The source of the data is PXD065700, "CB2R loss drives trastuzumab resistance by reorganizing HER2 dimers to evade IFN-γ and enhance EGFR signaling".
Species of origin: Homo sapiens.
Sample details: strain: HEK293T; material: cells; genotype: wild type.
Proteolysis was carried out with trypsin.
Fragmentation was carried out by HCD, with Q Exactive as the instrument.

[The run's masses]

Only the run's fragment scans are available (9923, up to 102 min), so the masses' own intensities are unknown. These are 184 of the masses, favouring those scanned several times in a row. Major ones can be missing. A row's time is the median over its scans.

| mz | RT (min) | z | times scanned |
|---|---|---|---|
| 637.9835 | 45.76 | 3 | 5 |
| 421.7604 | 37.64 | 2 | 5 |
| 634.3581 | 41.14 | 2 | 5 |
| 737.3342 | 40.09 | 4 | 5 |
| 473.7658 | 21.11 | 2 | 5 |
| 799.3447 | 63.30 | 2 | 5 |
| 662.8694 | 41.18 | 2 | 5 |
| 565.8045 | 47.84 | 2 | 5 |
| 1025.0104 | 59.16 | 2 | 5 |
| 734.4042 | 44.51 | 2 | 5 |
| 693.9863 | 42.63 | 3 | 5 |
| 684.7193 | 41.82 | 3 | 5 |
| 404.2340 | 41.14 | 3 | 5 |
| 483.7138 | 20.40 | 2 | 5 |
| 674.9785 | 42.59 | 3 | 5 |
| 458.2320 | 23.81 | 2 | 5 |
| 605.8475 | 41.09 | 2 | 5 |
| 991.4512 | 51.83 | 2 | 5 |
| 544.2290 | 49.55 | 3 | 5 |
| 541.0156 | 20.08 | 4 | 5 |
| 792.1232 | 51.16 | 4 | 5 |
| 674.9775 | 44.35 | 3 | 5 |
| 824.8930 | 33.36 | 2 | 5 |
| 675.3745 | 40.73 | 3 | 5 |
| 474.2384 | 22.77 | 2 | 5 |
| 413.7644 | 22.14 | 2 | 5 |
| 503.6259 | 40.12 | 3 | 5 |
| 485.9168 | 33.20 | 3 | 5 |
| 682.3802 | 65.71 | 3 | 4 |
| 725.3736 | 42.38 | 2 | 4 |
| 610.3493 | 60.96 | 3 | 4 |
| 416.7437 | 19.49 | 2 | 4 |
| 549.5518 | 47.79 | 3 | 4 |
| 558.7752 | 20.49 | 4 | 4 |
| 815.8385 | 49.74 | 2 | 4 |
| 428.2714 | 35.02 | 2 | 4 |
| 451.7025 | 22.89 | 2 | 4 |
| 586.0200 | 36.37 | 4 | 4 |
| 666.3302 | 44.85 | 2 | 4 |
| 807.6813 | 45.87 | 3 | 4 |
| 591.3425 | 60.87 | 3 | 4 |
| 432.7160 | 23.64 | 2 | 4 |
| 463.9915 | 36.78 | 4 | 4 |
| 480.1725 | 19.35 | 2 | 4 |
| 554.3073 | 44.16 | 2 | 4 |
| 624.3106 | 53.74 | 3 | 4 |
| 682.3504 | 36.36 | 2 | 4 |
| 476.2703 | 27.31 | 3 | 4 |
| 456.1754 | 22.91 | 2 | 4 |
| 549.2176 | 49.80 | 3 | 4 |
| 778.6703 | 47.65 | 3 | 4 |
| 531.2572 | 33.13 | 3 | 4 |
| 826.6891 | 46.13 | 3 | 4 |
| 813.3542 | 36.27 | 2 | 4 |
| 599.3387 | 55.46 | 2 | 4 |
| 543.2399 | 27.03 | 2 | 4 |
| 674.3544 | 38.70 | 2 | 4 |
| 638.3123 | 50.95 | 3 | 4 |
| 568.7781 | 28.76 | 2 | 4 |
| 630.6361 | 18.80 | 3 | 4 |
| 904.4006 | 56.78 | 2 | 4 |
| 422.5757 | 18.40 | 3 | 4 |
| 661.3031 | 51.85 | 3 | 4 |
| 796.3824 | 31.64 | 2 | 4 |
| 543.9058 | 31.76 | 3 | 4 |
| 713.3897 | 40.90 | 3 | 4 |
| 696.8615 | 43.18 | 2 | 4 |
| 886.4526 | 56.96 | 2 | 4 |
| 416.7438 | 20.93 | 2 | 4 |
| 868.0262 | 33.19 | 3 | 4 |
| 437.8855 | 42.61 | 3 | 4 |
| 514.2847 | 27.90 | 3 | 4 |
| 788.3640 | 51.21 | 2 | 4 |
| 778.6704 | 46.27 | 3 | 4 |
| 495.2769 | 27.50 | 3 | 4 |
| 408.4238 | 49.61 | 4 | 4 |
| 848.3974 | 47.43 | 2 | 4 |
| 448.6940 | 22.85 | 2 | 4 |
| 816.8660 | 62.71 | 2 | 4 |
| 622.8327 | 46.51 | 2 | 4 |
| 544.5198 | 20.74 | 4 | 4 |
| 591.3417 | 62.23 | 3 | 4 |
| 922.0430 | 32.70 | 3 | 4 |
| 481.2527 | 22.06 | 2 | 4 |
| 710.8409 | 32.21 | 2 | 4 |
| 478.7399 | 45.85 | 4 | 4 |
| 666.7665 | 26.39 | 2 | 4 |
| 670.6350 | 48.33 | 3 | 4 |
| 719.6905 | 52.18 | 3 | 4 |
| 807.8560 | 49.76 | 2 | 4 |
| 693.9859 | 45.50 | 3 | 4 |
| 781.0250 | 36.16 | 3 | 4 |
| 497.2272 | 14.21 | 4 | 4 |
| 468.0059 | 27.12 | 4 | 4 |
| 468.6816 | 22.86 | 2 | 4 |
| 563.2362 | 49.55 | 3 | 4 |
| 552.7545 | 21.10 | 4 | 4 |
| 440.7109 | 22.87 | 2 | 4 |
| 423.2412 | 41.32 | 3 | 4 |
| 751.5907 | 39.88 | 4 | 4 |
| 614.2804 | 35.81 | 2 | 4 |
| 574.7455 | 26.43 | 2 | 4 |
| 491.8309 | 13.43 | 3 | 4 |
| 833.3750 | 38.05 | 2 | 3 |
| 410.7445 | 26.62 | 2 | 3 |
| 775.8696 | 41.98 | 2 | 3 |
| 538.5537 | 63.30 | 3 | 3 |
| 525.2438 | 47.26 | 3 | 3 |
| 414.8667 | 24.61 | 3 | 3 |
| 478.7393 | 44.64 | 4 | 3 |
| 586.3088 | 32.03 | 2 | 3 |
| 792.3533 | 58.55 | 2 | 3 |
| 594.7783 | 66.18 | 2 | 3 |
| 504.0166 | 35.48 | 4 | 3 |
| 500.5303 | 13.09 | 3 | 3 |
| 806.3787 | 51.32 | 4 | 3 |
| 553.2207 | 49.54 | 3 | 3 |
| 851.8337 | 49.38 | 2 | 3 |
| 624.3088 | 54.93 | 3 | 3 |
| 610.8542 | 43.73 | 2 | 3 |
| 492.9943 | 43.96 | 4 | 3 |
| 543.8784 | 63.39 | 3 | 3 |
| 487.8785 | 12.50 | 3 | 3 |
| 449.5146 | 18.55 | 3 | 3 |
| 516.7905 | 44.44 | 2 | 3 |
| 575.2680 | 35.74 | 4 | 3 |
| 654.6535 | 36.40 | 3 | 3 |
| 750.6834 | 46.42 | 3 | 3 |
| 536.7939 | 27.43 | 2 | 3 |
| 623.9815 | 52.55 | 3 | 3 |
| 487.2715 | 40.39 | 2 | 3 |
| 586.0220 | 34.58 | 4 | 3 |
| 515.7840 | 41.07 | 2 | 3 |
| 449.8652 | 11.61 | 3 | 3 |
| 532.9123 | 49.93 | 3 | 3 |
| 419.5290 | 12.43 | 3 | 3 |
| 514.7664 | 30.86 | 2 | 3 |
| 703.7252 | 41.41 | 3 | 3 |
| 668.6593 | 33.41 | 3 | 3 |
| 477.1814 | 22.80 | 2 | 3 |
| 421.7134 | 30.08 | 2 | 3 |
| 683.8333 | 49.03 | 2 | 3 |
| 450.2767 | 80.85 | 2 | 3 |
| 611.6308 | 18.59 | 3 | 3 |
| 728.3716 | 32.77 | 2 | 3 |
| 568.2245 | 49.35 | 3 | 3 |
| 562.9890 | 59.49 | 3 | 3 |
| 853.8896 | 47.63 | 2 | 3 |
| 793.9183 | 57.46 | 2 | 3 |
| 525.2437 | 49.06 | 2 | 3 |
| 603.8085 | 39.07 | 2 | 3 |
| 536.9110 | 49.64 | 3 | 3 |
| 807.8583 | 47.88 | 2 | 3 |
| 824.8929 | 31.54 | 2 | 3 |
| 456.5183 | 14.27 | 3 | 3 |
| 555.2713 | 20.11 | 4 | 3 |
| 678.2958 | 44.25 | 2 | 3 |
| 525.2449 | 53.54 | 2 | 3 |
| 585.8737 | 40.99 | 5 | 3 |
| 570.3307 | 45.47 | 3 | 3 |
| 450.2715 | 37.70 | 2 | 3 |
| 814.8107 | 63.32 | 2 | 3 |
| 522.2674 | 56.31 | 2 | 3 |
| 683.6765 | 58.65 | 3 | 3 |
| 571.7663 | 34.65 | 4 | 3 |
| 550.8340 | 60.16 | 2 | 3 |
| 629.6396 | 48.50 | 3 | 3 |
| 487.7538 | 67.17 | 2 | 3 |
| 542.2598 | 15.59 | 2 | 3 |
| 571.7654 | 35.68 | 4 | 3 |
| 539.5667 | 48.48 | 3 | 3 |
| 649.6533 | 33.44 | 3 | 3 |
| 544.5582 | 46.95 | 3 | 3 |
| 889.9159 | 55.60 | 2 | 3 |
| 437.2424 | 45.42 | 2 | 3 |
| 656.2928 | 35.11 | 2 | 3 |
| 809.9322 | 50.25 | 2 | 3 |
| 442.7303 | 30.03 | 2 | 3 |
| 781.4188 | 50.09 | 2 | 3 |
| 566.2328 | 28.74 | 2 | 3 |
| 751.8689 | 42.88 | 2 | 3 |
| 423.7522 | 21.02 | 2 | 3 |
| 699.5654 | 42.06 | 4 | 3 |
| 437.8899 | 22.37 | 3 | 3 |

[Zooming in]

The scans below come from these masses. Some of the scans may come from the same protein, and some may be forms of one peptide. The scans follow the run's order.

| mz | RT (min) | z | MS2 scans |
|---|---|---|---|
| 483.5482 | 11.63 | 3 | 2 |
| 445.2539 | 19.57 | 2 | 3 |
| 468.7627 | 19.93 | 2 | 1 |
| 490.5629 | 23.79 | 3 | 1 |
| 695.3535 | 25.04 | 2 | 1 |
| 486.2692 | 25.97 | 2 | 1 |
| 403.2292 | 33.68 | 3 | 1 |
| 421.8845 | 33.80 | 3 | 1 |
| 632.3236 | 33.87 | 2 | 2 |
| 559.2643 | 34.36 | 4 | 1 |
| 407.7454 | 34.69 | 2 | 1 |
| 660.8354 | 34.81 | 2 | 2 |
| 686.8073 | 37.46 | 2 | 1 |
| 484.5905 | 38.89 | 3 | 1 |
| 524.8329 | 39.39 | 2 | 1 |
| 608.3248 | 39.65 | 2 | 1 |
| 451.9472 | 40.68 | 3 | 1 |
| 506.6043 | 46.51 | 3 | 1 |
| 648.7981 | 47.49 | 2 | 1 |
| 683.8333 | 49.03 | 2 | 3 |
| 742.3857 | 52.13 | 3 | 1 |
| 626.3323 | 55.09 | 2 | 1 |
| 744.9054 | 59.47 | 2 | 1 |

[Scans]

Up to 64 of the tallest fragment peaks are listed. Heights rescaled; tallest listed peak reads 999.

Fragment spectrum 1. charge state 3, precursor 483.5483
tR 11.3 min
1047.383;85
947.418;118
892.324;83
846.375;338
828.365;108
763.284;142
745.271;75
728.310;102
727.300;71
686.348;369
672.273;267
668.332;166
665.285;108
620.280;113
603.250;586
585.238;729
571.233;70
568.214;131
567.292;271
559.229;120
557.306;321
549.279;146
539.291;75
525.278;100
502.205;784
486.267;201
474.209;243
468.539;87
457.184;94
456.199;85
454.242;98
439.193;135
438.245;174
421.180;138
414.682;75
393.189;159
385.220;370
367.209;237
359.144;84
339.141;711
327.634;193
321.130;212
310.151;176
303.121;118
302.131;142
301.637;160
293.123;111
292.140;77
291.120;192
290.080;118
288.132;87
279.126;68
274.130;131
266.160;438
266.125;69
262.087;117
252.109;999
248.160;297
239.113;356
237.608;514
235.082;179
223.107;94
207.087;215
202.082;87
Labelled peaks:
y2 +KT	248.16
y3 +H	385.22
y4 +T	486.27
y5 +A	557.31
y6 +E	686.35
y7 +C(+57.02)	846.38
y8 +T	947.42
y8++	474.21
b2 +HN	252.11
b3 +S	339.14
b4 +Y	502.21
b5 +T	603.25
b5++	302.13
b6 +C(+57.02)	763.28
b7 +E	892.32
b11++	665.29
y3-H2O	367.21
y5-H2O	539.29
y6-H2O	668.33
y7-H2O	828.37
y7-H2O++	414.68
b2-NH3	235.08
b3-H2O	321.13
b5-H2O	585.24
b5-H2O++	293.12
b6-H2O	745.27
b9-NH3	1047.38
internal-NS	202.08
internal-TH	239.11
internal-TC(+57.02)	262.09
internal-HK	266.16
internal-C(+57.02)E	290.08
internal-ATH-H2O	292.14
internal-ATH	310.15
internal-ATHK	438.25
internal-EATH	439.19
First choice: HNSYTC(+57.02)EATHKT
How sure: high, 99%
Not ruled out: -

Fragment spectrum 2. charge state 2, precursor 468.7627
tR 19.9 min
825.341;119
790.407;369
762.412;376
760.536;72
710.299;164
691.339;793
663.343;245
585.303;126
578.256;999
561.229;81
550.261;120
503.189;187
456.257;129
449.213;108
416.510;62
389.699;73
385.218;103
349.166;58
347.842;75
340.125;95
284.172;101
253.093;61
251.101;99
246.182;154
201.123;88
Labelled peaks:
y2 +VK	246.18
b3 +RYE	449.21
b4 +E	578.26
b5 +I	691.34
b6 +V	790.41
b4-NH3	561.23
a4	550.26
a5	663.34
a6	762.41
First choice: RYEEIVK
How sure: medium, 65%
Not ruled out: none of these [very low, 35%]
Protein: Elongation factor 1-alpha 1 (EEF1A1, P68104) (or a close relative), if the peptide is right

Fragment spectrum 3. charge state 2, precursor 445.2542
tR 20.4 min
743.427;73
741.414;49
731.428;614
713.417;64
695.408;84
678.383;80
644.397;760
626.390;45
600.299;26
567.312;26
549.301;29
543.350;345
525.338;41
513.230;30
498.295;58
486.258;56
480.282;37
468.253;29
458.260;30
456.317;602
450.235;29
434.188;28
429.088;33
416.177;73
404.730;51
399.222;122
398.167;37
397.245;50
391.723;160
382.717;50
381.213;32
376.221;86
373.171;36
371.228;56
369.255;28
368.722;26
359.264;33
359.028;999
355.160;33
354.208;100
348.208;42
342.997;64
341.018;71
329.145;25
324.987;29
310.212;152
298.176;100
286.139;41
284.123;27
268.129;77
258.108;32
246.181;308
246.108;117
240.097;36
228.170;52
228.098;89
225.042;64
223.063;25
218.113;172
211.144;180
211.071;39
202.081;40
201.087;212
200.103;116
Labelled peaks:
y2 +VK	246.18
y3 +I	359.26
y4 +P	456.32
y5 +S	543.35
y6 +T	644.40
y7 +S	731.43
b2 +(+57.02)-TS	246.11
b4 +TS	434.19
y2-H2O	228.17
y5-H2O	525.34
y6-H2O	626.39
y7-H2O	713.42
b2-H2O	228.10
b3-H2O	329.15
b4-H2O	416.18
b5-H2O	513.23
a2	218.11
internal-PI	211.14
internal-TSP-H2O	268.13
internal-TSP	286.14
internal-SPI	298.18
internal-PIV	310.21
internal-STSP	373.17
internal-SPIV	397.25
internal-TSPI	399.22
First choice: (+57.02)-TSTSPIVK
How sure: fairly high, 90%
Not ruled out: -

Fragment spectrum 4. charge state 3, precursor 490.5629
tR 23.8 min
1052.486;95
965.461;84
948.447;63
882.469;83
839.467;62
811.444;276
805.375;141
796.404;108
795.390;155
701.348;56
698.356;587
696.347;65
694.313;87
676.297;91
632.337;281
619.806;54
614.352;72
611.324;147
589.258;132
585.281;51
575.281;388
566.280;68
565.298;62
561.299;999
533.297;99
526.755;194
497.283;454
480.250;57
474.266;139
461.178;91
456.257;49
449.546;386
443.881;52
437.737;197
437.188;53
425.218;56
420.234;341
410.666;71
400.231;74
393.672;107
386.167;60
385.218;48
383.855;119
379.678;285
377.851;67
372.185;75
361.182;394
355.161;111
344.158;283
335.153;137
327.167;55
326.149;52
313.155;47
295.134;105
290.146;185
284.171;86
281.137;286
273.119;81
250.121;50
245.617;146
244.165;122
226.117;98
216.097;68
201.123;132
Labelled peaks: no ion series assigned
First choice: unidentified

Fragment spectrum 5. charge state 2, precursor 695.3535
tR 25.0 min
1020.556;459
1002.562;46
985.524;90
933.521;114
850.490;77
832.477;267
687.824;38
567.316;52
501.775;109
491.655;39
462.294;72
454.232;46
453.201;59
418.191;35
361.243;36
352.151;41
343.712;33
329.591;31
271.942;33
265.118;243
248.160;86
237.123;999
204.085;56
Labelled peaks: no ion series assigned
First choice: no confident match

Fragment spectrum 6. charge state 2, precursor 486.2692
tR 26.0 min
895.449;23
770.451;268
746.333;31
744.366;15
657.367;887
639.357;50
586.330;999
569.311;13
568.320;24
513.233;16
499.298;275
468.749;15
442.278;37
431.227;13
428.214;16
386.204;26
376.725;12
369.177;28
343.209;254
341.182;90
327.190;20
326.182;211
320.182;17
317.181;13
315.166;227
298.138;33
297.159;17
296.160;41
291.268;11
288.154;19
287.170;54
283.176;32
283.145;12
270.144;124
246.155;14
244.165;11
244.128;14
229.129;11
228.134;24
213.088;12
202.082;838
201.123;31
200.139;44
Labelled peaks:
y2 +AR	246.16
y3 +P	343.21
y4 +V	442.28
y5 +G	499.30
y6 +S	586.33
y7 +A	657.37
y8 +L	770.45
b2 +SN	202.08
b3 +L	315.17
b4 +A	386.20
y2-NH3	229.13
y3-NH3	326.18
y6-H2O	568.32
y7-H2O	639.36
y7-H2O++	320.18
y8-H2O++	376.73
b3-H2O	297.16
b3-NH3	298.14
b4-NH3	369.18
b6-NH3	513.23
a3	287.17
internal-NL-CO	200.14
internal-NL	228.13
internal-SGV	244.13
internal-SGVP	341.18
First choice: SNLASGVPAR
How sure: high, 99%
Not ruled out: -

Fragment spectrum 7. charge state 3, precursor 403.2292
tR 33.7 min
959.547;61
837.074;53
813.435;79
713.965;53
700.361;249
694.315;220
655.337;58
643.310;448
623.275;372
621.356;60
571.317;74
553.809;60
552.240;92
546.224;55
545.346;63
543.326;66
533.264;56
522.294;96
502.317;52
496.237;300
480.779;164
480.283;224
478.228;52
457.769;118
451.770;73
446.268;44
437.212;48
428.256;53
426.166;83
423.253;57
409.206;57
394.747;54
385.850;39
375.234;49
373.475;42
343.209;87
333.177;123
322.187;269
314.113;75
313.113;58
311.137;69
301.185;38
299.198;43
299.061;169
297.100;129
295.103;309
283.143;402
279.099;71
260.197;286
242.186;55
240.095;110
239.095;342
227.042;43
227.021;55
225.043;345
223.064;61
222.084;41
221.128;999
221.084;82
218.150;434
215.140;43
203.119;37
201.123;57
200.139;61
Labelled peaks:
y2 +IK	260.20
y4 +LE	502.32
y6++ +TK(+57.02)	394.75
y7++ +G	423.25
y8++ +G	451.77
y9 +G	959.55
y9++	480.28
y10++ +F	553.81
y2-H2O	242.19
a2	221.13
First choice: TFGGGTK(+57.02)LEIK
How sure: low, 40%
Not ruled out: TFGGGTKLE(+57.02)IK [very low, 30%]; none of these [very low, 30%]

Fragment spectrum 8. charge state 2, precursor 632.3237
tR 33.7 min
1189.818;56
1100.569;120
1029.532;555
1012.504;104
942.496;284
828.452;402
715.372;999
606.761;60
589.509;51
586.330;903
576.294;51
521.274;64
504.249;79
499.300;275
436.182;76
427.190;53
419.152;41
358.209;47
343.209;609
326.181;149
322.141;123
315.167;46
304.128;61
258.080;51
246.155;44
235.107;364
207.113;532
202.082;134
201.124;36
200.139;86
Labelled peaks:
y2 +AR	246.16
y3 +P	343.21
y5 +GV	499.30
y6 +S	586.33
y7 +E	715.37
y8 +L	828.45
y9 +N	942.50
y10 +S	1029.53
y11 +A	1100.57
b2 +YA	235.11
b3 +S	322.14
b4 +N	436.18
y3-NH3	326.18
y10-NH3	1012.50
b3-H2O	304.13
b4-NH3	419.15
a2	207.11
internal-SN	202.08
internal-SNL	315.17
First choice: YASNLESGVPAR
How sure: high, 99%
Not ruled out: -

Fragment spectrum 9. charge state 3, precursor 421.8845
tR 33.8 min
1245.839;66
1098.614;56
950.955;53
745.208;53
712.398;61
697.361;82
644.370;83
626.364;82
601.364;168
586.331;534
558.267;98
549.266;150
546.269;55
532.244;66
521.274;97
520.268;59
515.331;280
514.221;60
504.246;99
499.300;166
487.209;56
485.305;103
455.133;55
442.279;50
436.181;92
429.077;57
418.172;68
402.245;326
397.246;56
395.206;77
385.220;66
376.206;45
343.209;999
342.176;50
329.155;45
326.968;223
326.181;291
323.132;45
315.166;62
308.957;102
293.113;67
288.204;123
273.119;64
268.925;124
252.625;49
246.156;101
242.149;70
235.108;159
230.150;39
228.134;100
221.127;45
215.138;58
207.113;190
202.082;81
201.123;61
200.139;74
Same neutral mass as scan 8, in a different charge state and at about the same time. Recurring here: that scan's b2, b4, y2, y3, y5 and y6.
Labelled peaks:
y2 +AR	246.16
y3 +P	343.21
y4 +V	442.28
y5 +G	499.30
y6 +S	586.33
b2 +YA	235.11
b4 +SN	436.18
b5 +L	549.27
y3-NH3	326.18
y7-H2O	697.36
b4-H2O	418.17
b5-NH3	532.24
a2	207.11
a5	521.27
internal-NL-CO	200.14
internal-SN	202.08
internal-NL	228.13
internal-ASN	273.12
internal-SNL	315.17
First choice: YASNLESGVPAR
How sure: high, 99%
Not ruled out: -

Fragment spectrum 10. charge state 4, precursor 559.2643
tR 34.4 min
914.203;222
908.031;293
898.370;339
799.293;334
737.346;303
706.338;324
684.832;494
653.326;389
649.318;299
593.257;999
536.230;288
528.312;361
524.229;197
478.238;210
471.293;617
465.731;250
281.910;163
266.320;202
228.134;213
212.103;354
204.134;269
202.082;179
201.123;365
Labelled peaks:
y4	471.29
y12++	684.83
b4	593.26
b5 +I	706.34
First choice: (+57.02)-KYEDIC(+57.02)PSTHNM(+15.99)DVPNIK
How sure: very low, 30%
Not ruled out: none of these [medium, 70%]
Protein: Eukaryotic translation initiation factor 5A-1 (EIF5A, P63241) (or a close relative), if the peptide is right

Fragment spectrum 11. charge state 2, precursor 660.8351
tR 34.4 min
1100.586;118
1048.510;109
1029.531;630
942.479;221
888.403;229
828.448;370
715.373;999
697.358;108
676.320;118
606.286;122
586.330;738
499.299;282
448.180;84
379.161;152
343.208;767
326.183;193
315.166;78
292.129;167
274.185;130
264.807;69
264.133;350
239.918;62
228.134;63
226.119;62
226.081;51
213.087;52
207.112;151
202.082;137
Relative to scan 8, this peptide measures about 57.02 Da heavier. The peaks in common include that scan's y3, y5, y6, y7 and y10. Moved by the same mass: scan 8's b2 to 292.13, b3 to 379.16.
Labelled peaks:
y3 +PAR	343.21
y5 +GV	499.30
y6 +S	586.33
y7 +E	715.37
y10 +SNL	1029.53
b2 +(+57.02)-YA	292.13
b3 +S	379.16
b5 +NL	606.29
y3-NH3	326.18
y7-H2O	697.36
a2	264.13
internal-SN	202.08
internal-NL	228.13
internal-SNL	315.17
First choice: (+57.02)-YASNLESGVPAR
How sure: medium, 70%
Not ruled out: none of these [very low, 30%]

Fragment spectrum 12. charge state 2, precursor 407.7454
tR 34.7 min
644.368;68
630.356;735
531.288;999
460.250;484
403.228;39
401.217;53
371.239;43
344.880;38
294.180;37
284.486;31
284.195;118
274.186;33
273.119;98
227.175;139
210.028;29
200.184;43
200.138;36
Labelled peaks:
y2 +VR	274.19
y3 +E(+57.02)	460.25
y4 +A	531.29
y5 +V	630.36
b3 +LAV	284.20
First choice: LAVAE(+57.02)VR
How sure: medium, 75%
Not ruled out: none of these [very low, 25%]
Protein: Nucleoprotein TPR (TPR, P12270), if the peptide is right

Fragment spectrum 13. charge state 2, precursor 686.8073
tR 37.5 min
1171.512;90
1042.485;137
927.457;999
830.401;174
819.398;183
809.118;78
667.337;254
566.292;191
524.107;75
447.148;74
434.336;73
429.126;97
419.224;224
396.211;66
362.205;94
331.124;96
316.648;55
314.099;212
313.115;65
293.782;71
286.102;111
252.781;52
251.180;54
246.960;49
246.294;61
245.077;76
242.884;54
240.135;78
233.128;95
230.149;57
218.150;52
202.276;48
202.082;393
Labelled peaks:
y4	362.21
y5 +G	419.22
y6 +F	566.29
y7 +T	667.34
y8 +Y	830.40
y9 +P	927.46
y10 +D	1042.49
y11 +E	1171.51
b2 +SN	202.08
b3 +E	331.12
y2-H2O	230.15
b3-H2O	313.12
b3-NH3	314.10
b4-NH3	429.13
internal-ED	245.08
First choice: SNEDPYTFGGGTK
How sure: high, 99%
Not ruled out: -

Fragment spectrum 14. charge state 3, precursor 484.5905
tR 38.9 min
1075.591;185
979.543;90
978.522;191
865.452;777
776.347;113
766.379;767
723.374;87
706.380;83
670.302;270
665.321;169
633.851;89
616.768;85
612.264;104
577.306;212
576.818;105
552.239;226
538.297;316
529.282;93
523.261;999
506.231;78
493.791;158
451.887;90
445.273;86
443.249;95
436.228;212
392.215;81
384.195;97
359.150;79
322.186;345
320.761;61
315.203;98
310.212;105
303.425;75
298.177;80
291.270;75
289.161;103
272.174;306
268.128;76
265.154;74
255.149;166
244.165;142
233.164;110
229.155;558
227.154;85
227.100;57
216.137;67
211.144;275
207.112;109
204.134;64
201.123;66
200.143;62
Labelled peaks:
y7++	392.22
y11++	633.85
b6	766.38
b7 +V	865.45
b8 +L	978.52
b9 +P	1075.59
y3-H2O	359.15
a2	255.15
internal-SIP	298.18
internal-IPV	310.21
First choice: (+57.02)-QPWSIPVLPDDK
How sure: low, 50%
Not ruled out: ALDTMNFDVIKGK [very low, 5%]; none of these [low, 45%]
Protein: Ankyrin repeat and SAM domain-containing protein 6 (ANKS6, Q68DC2), if the peptide is right

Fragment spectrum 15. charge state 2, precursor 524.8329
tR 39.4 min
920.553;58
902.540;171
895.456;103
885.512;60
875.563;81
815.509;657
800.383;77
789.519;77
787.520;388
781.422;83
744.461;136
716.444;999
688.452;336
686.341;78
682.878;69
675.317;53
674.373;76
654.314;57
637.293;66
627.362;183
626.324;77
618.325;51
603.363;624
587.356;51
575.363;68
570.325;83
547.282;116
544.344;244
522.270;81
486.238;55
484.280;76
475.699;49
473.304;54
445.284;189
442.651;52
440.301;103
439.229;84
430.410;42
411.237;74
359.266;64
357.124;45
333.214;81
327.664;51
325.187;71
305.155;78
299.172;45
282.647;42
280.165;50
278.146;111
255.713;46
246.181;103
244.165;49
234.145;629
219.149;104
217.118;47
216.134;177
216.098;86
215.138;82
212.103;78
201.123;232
Labelled peaks:
y2 +VK	246.18
y3 +S	333.21
b3 +(+57.02)-LLR	440.30
b4 +Y	603.36
b5 +L	716.44
b7 +SV	902.54
y4-NH3++	215.14
b7-NH3	885.51
a4	575.36
a5	688.45
First choice: (+57.02)-LLRYLSVK
How sure: low, 60%
Not ruled out: none of these [low, 40%]
Protein: Phosphatidylinositol-3,5-bisphosphate 3-phosphatase MTMR14 (MTMR14, Q8NCE2), if the peptide is right

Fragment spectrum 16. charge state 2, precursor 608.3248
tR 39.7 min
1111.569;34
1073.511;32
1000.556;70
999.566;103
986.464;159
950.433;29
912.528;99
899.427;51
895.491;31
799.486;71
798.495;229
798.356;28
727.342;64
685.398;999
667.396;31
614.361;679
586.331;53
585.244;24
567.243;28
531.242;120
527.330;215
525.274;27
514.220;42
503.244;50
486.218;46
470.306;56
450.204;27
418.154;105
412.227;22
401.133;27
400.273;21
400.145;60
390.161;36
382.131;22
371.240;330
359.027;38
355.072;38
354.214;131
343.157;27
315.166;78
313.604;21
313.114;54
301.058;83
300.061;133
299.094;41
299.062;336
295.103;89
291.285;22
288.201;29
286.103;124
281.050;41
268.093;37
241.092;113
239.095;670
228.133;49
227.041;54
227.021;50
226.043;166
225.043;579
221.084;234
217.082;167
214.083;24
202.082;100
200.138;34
Labelled peaks:
y3 +PVR	371.24
y4 +V	470.31
y5 +G	527.33
y6 +S	614.36
y7 +A	685.40
y9 +NL	912.53
y10 +S	999.57
b2 +DT	217.08
b4 +SN	418.15
b5 +L	531.24
y3-NH3	354.21
y7-H2O	667.40
y9-NH3	895.49
b3-H2O	286.10
b4-H2O	400.15
b4-NH3	401.13
b5-NH3	514.22
b6-NH3	585.24
a4	390.16
a5	503.24
internal-NL-CO	200.14
internal-SN	202.08
internal-NL	228.13
internal-SNL	315.17
First choice: DTSNLASGVPVR
How sure: high, 99%
Not ruled out: -

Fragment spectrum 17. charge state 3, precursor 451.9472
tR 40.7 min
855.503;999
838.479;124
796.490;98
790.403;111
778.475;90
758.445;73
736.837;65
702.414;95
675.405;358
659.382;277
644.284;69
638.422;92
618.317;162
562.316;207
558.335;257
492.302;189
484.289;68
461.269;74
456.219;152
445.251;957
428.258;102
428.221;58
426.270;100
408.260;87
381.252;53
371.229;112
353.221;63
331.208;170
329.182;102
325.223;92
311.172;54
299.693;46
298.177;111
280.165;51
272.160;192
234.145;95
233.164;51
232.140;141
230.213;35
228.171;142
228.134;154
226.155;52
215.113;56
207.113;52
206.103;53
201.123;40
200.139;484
Labelled peaks:
y2 +GR	232.14
y3 +V	331.21
y4 +N	445.25
y5 +I	558.34
y6 +T	659.38
y7 +V	758.45
y8 +P	855.50
y8++	428.26
y9++ +K	492.30
b3 +SAL	272.16
b4 +V	371.23
b8	796.49
y2-NH3	215.11
y4-NH3	428.22
y8-NH3	838.48
b4-H2O	353.22
b8-H2O	778.48
internal-IN-CO	200.14
internal-VT	201.12
internal-KP	226.16
internal-IN	228.13
internal-VK	228.17
internal-PVT-H2O	280.17
internal-PVT	298.18
internal-TIN-H2O	311.17
internal-VKP	325.22
internal-TIN	329.18
internal-KPVT	426.27
First choice: SALVKPVTINVGR
How sure: high, 99%
Not ruled out: -
Protein: Probable ATP-dependent RNA helicase DDX41 (DDX41, Q9UJV9)

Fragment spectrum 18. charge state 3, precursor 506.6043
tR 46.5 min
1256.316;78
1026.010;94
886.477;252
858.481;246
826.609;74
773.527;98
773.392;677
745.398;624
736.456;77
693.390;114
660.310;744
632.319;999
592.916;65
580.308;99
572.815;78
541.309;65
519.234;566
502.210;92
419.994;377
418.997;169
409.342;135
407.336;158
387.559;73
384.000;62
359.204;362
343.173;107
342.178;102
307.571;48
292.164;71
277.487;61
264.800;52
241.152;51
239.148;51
Labelled peaks:
y3 +PSR	359.20
y4 +C(+57.02)	519.23
y5 +I	632.32
y6 +I	745.40
y7 +L	858.48
b3 +REG	343.17
b6 +PYG	660.31
b7 +L	773.39
b8 +I	886.48
y3-NH3	342.18
y4-NH3	502.21
First choice: REGPYGLIIC(+57.02)PSR
How sure: high, 99%
Not ruled out: -
Protein: Probable ATP-dependent RNA helicase DDX41 (DDX41, Q9UJV9)

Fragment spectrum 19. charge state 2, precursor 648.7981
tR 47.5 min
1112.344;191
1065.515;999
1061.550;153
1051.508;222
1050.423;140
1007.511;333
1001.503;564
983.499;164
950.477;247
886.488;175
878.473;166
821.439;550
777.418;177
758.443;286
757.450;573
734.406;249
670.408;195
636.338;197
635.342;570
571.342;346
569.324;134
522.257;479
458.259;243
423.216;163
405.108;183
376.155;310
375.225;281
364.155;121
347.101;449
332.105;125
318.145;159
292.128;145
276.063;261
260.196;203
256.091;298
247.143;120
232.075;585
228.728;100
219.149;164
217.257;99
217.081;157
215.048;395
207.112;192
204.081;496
Labelled peaks:
y2 +LK	260.20
y3 +D	375.23
y4 +M(+15.99)	522.26
y5 +L	635.34
y6 +V	734.41
y7 +S	821.44
y8 +E	950.48
y9 +D	1065.52
b2 +AC(+57.02)	232.08
b3 +D	347.10
y4-CH4SO	458.26
y5-CH4SO	571.34
y6-CH4SO	670.41
y8-CH4SO	886.49
a2	204.08
internal-ES	217.08
internal-C(+57.02)D	276.06
internal-LM(+15.99)D	376.16
internal-C(+57.02)DE	405.11
First choice: AC(+57.02)DESVLM(+15.99)DLK
How sure: high, 99%
Not ruled out: -
Protein: Probable ATP-dependent RNA helicase DDX41 (DDX41, Q9UJV9)

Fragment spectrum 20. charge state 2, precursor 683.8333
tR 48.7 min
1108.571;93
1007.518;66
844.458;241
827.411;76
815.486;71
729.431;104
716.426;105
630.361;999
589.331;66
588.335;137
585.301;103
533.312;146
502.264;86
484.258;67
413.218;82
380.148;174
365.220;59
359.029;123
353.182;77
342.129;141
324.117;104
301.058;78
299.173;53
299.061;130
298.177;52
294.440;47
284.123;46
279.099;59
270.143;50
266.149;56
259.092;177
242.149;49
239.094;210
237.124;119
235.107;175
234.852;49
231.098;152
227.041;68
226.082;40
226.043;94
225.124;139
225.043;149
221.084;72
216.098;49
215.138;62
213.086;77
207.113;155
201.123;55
Labelled peaks:
y3 +FAK	365.22
y5 +PA	533.31
y6 +P	630.36
y7 +V	729.43
y8 +D	844.46
y9 +Y	1007.52
y10 +T	1108.57
b2 +EE	259.09
y2-NH3	201.12
b3-H2O	342.13
a2	231.10
internal-PPA	266.15
internal-YD	279.10
internal-TYD	380.15
internal-PPAF	413.22
internal-PPAFA	484.26
First choice: EETYDVPPAFAK
How sure: high, 99%
Not ruled out: -
Protein: Breast cancer anti-estrogen resistance protein 1 (BCAR1, P56945)

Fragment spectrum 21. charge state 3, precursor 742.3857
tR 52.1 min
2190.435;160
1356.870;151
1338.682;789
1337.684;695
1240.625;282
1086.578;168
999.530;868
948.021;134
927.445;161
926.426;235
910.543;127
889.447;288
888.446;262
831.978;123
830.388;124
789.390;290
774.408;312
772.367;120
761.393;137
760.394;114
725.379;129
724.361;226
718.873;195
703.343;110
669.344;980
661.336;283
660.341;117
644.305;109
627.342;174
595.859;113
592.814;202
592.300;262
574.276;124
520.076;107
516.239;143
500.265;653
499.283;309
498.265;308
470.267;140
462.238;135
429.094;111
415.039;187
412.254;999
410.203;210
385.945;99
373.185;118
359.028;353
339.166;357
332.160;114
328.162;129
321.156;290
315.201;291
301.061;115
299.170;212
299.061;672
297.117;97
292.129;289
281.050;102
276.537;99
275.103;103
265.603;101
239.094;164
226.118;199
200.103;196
Labelled peaks:
y3 +PAK	315.20
y4 +P	412.25
y5 +S	499.28
y6 +Q	627.34
y7 +F	774.41
y9 +PQ	999.53
y9++	500.27
y10 +S	1086.58
y11++ +P	592.30
y12 +G	1240.63
y13 +P	1337.68
y13++	669.34
y14++ +V	718.87
b2 +AQ	200.10
b3 +Q	328.16
b5 +GL	498.27
b6 +Y	661.34
b7 +Q	789.39
b8 +V	888.45
y13-H2O++	660.34
b6-NH3	644.31
b7-NH3	772.37
a5	470.27
a7	761.39
internal-PQ	226.12
internal-YQ	292.13
internal-QGL	299.17
internal-PGPS	339.17
internal-PQF	373.19
internal-PSPQ	410.20
b8 13C	889.45
y13 13C	1338.68
First choice: AQQGLYQVPGPSPQFQSPPAK
How sure: high, 99%
Not ruled out: -
Protein: Breast cancer anti-estrogen resistance protein 1 (BCAR1, P56945)

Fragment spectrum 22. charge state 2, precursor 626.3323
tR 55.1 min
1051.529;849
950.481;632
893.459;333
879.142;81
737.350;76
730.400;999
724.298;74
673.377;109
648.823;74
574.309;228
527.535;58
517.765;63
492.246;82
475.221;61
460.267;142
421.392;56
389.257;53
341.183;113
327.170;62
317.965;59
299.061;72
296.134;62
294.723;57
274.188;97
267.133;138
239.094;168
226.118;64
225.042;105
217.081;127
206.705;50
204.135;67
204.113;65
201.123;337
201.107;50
Labelled peaks:
y2 +VR	274.19
y3 +W	460.27
y4 +N	574.31
y5 +V	673.38
y6 +G	730.40
y7 +Y	893.46
y8 +G	950.48
y9 +T	1051.53
b2 +SL	201.12
b4-H2O	341.18
First choice: SLTGYGVNWVR
How sure: high, 99%
Not ruled out: -

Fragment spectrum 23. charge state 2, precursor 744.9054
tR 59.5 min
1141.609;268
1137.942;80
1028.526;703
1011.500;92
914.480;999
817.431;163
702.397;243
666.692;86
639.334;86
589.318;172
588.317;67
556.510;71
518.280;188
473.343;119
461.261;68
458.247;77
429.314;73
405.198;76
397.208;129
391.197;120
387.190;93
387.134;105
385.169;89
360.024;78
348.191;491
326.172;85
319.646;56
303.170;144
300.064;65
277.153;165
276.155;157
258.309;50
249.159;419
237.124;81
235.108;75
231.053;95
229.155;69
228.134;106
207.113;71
Labelled peaks:
y2 +EK	276.16
y3 +E	405.20
y4 +L	518.28
y5 +A	589.32
y6 +L	702.40
y7 +D	817.43
y8 +P	914.48
y9 +N	1028.53
y10 +I	1141.61
b3 +LAY	348.19
y3-H2O	387.19
y9-NH3	1011.50
internal-AY-CO	207.11
internal-IN	228.13
internal-AY	235.11
internal-YI-CO	249.16
internal-YI	277.15
internal-PDL	326.17
internal-YIN	391.20
internal-PDLA	397.21
internal-PDLALE	639.33
First choice: LAYINPDLALEEK
How sure: high, 99%
Not ruled out: -
Protein: Stress-induced-phosphoprotein 1 (STIP1, P31948)

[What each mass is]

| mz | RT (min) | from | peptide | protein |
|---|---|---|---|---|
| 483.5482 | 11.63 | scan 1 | HNSYTC(+57.02)EATHKT | - |
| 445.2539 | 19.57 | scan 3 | (+57.02)-TSTSPIVK | - |
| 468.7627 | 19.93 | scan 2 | RYEEIVK (uncertain) | EEF1A1 (or a close relative), if the peptide is right |
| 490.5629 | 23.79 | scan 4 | unknown | - |
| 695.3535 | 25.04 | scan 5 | unknown | - |
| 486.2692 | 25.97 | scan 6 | SNLASGVPAR | - |
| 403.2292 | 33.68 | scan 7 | TFGGGTK(+57.02)LEIK (only a guess) | - |
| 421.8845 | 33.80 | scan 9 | YASNLESGVPAR | - |
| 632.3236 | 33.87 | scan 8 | YASNLESGVPAR | - |
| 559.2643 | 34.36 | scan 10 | (+57.02)-KYEDIC(+57.02)PSTHNM(+15.99)DVPNIK (only a guess) | EIF5A (or a close relative), if the peptide is right |
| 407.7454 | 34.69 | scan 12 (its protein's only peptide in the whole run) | LAVAE(+57.02)VR (uncertain) | TPR, if the peptide is right (rests on one peptide) |
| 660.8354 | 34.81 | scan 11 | (+57.02)-YASNLESGVPAR (uncertain) | - |
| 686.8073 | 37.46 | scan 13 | SNEDPYTFGGGTK | - |
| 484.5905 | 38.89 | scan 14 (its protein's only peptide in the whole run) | (+57.02)-QPWSIPVLPDDK (only a guess) | ANKS6, if the peptide is right (rests on one peptide) |
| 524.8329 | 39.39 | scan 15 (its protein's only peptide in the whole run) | (+57.02)-LLRYLSVK (uncertain) | MTMR14, if the peptide is right (rests on one peptide) |
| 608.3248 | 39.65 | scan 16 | DTSNLASGVPVR | - |
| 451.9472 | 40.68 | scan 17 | SALVKPVTINVGR | DDX41 |
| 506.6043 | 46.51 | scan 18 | REGPYGLIIC(+57.02)PSR | DDX41 |
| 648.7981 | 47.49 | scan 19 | AC(+57.02)DESVLM(+15.99)DLK | DDX41 |
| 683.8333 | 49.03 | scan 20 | EETYDVPPAFAK | BCAR1 |
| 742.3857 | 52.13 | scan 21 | AQQGLYQVPGPSPQFQSPPAK | BCAR1 |
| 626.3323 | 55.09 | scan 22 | SLTGYGVNWVR | - |
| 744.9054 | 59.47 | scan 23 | LAYINPDLALEEK | STIP1 |

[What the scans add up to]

- Scans 17, 18 and 19: 3 peptides of Probable ATP-dependent RNA helicase DDX41 (DDX41, Q9UJV9). These scans cover residues 255-267, 388-400 and 539-549 of its 622 residues.
- Scans 20 and 21: 2 peptides of Breast cancer anti-estrogen resistance protein 1 (BCAR1, P56945). These scans cover residues 123-143 and 324-335 of its 870 residues.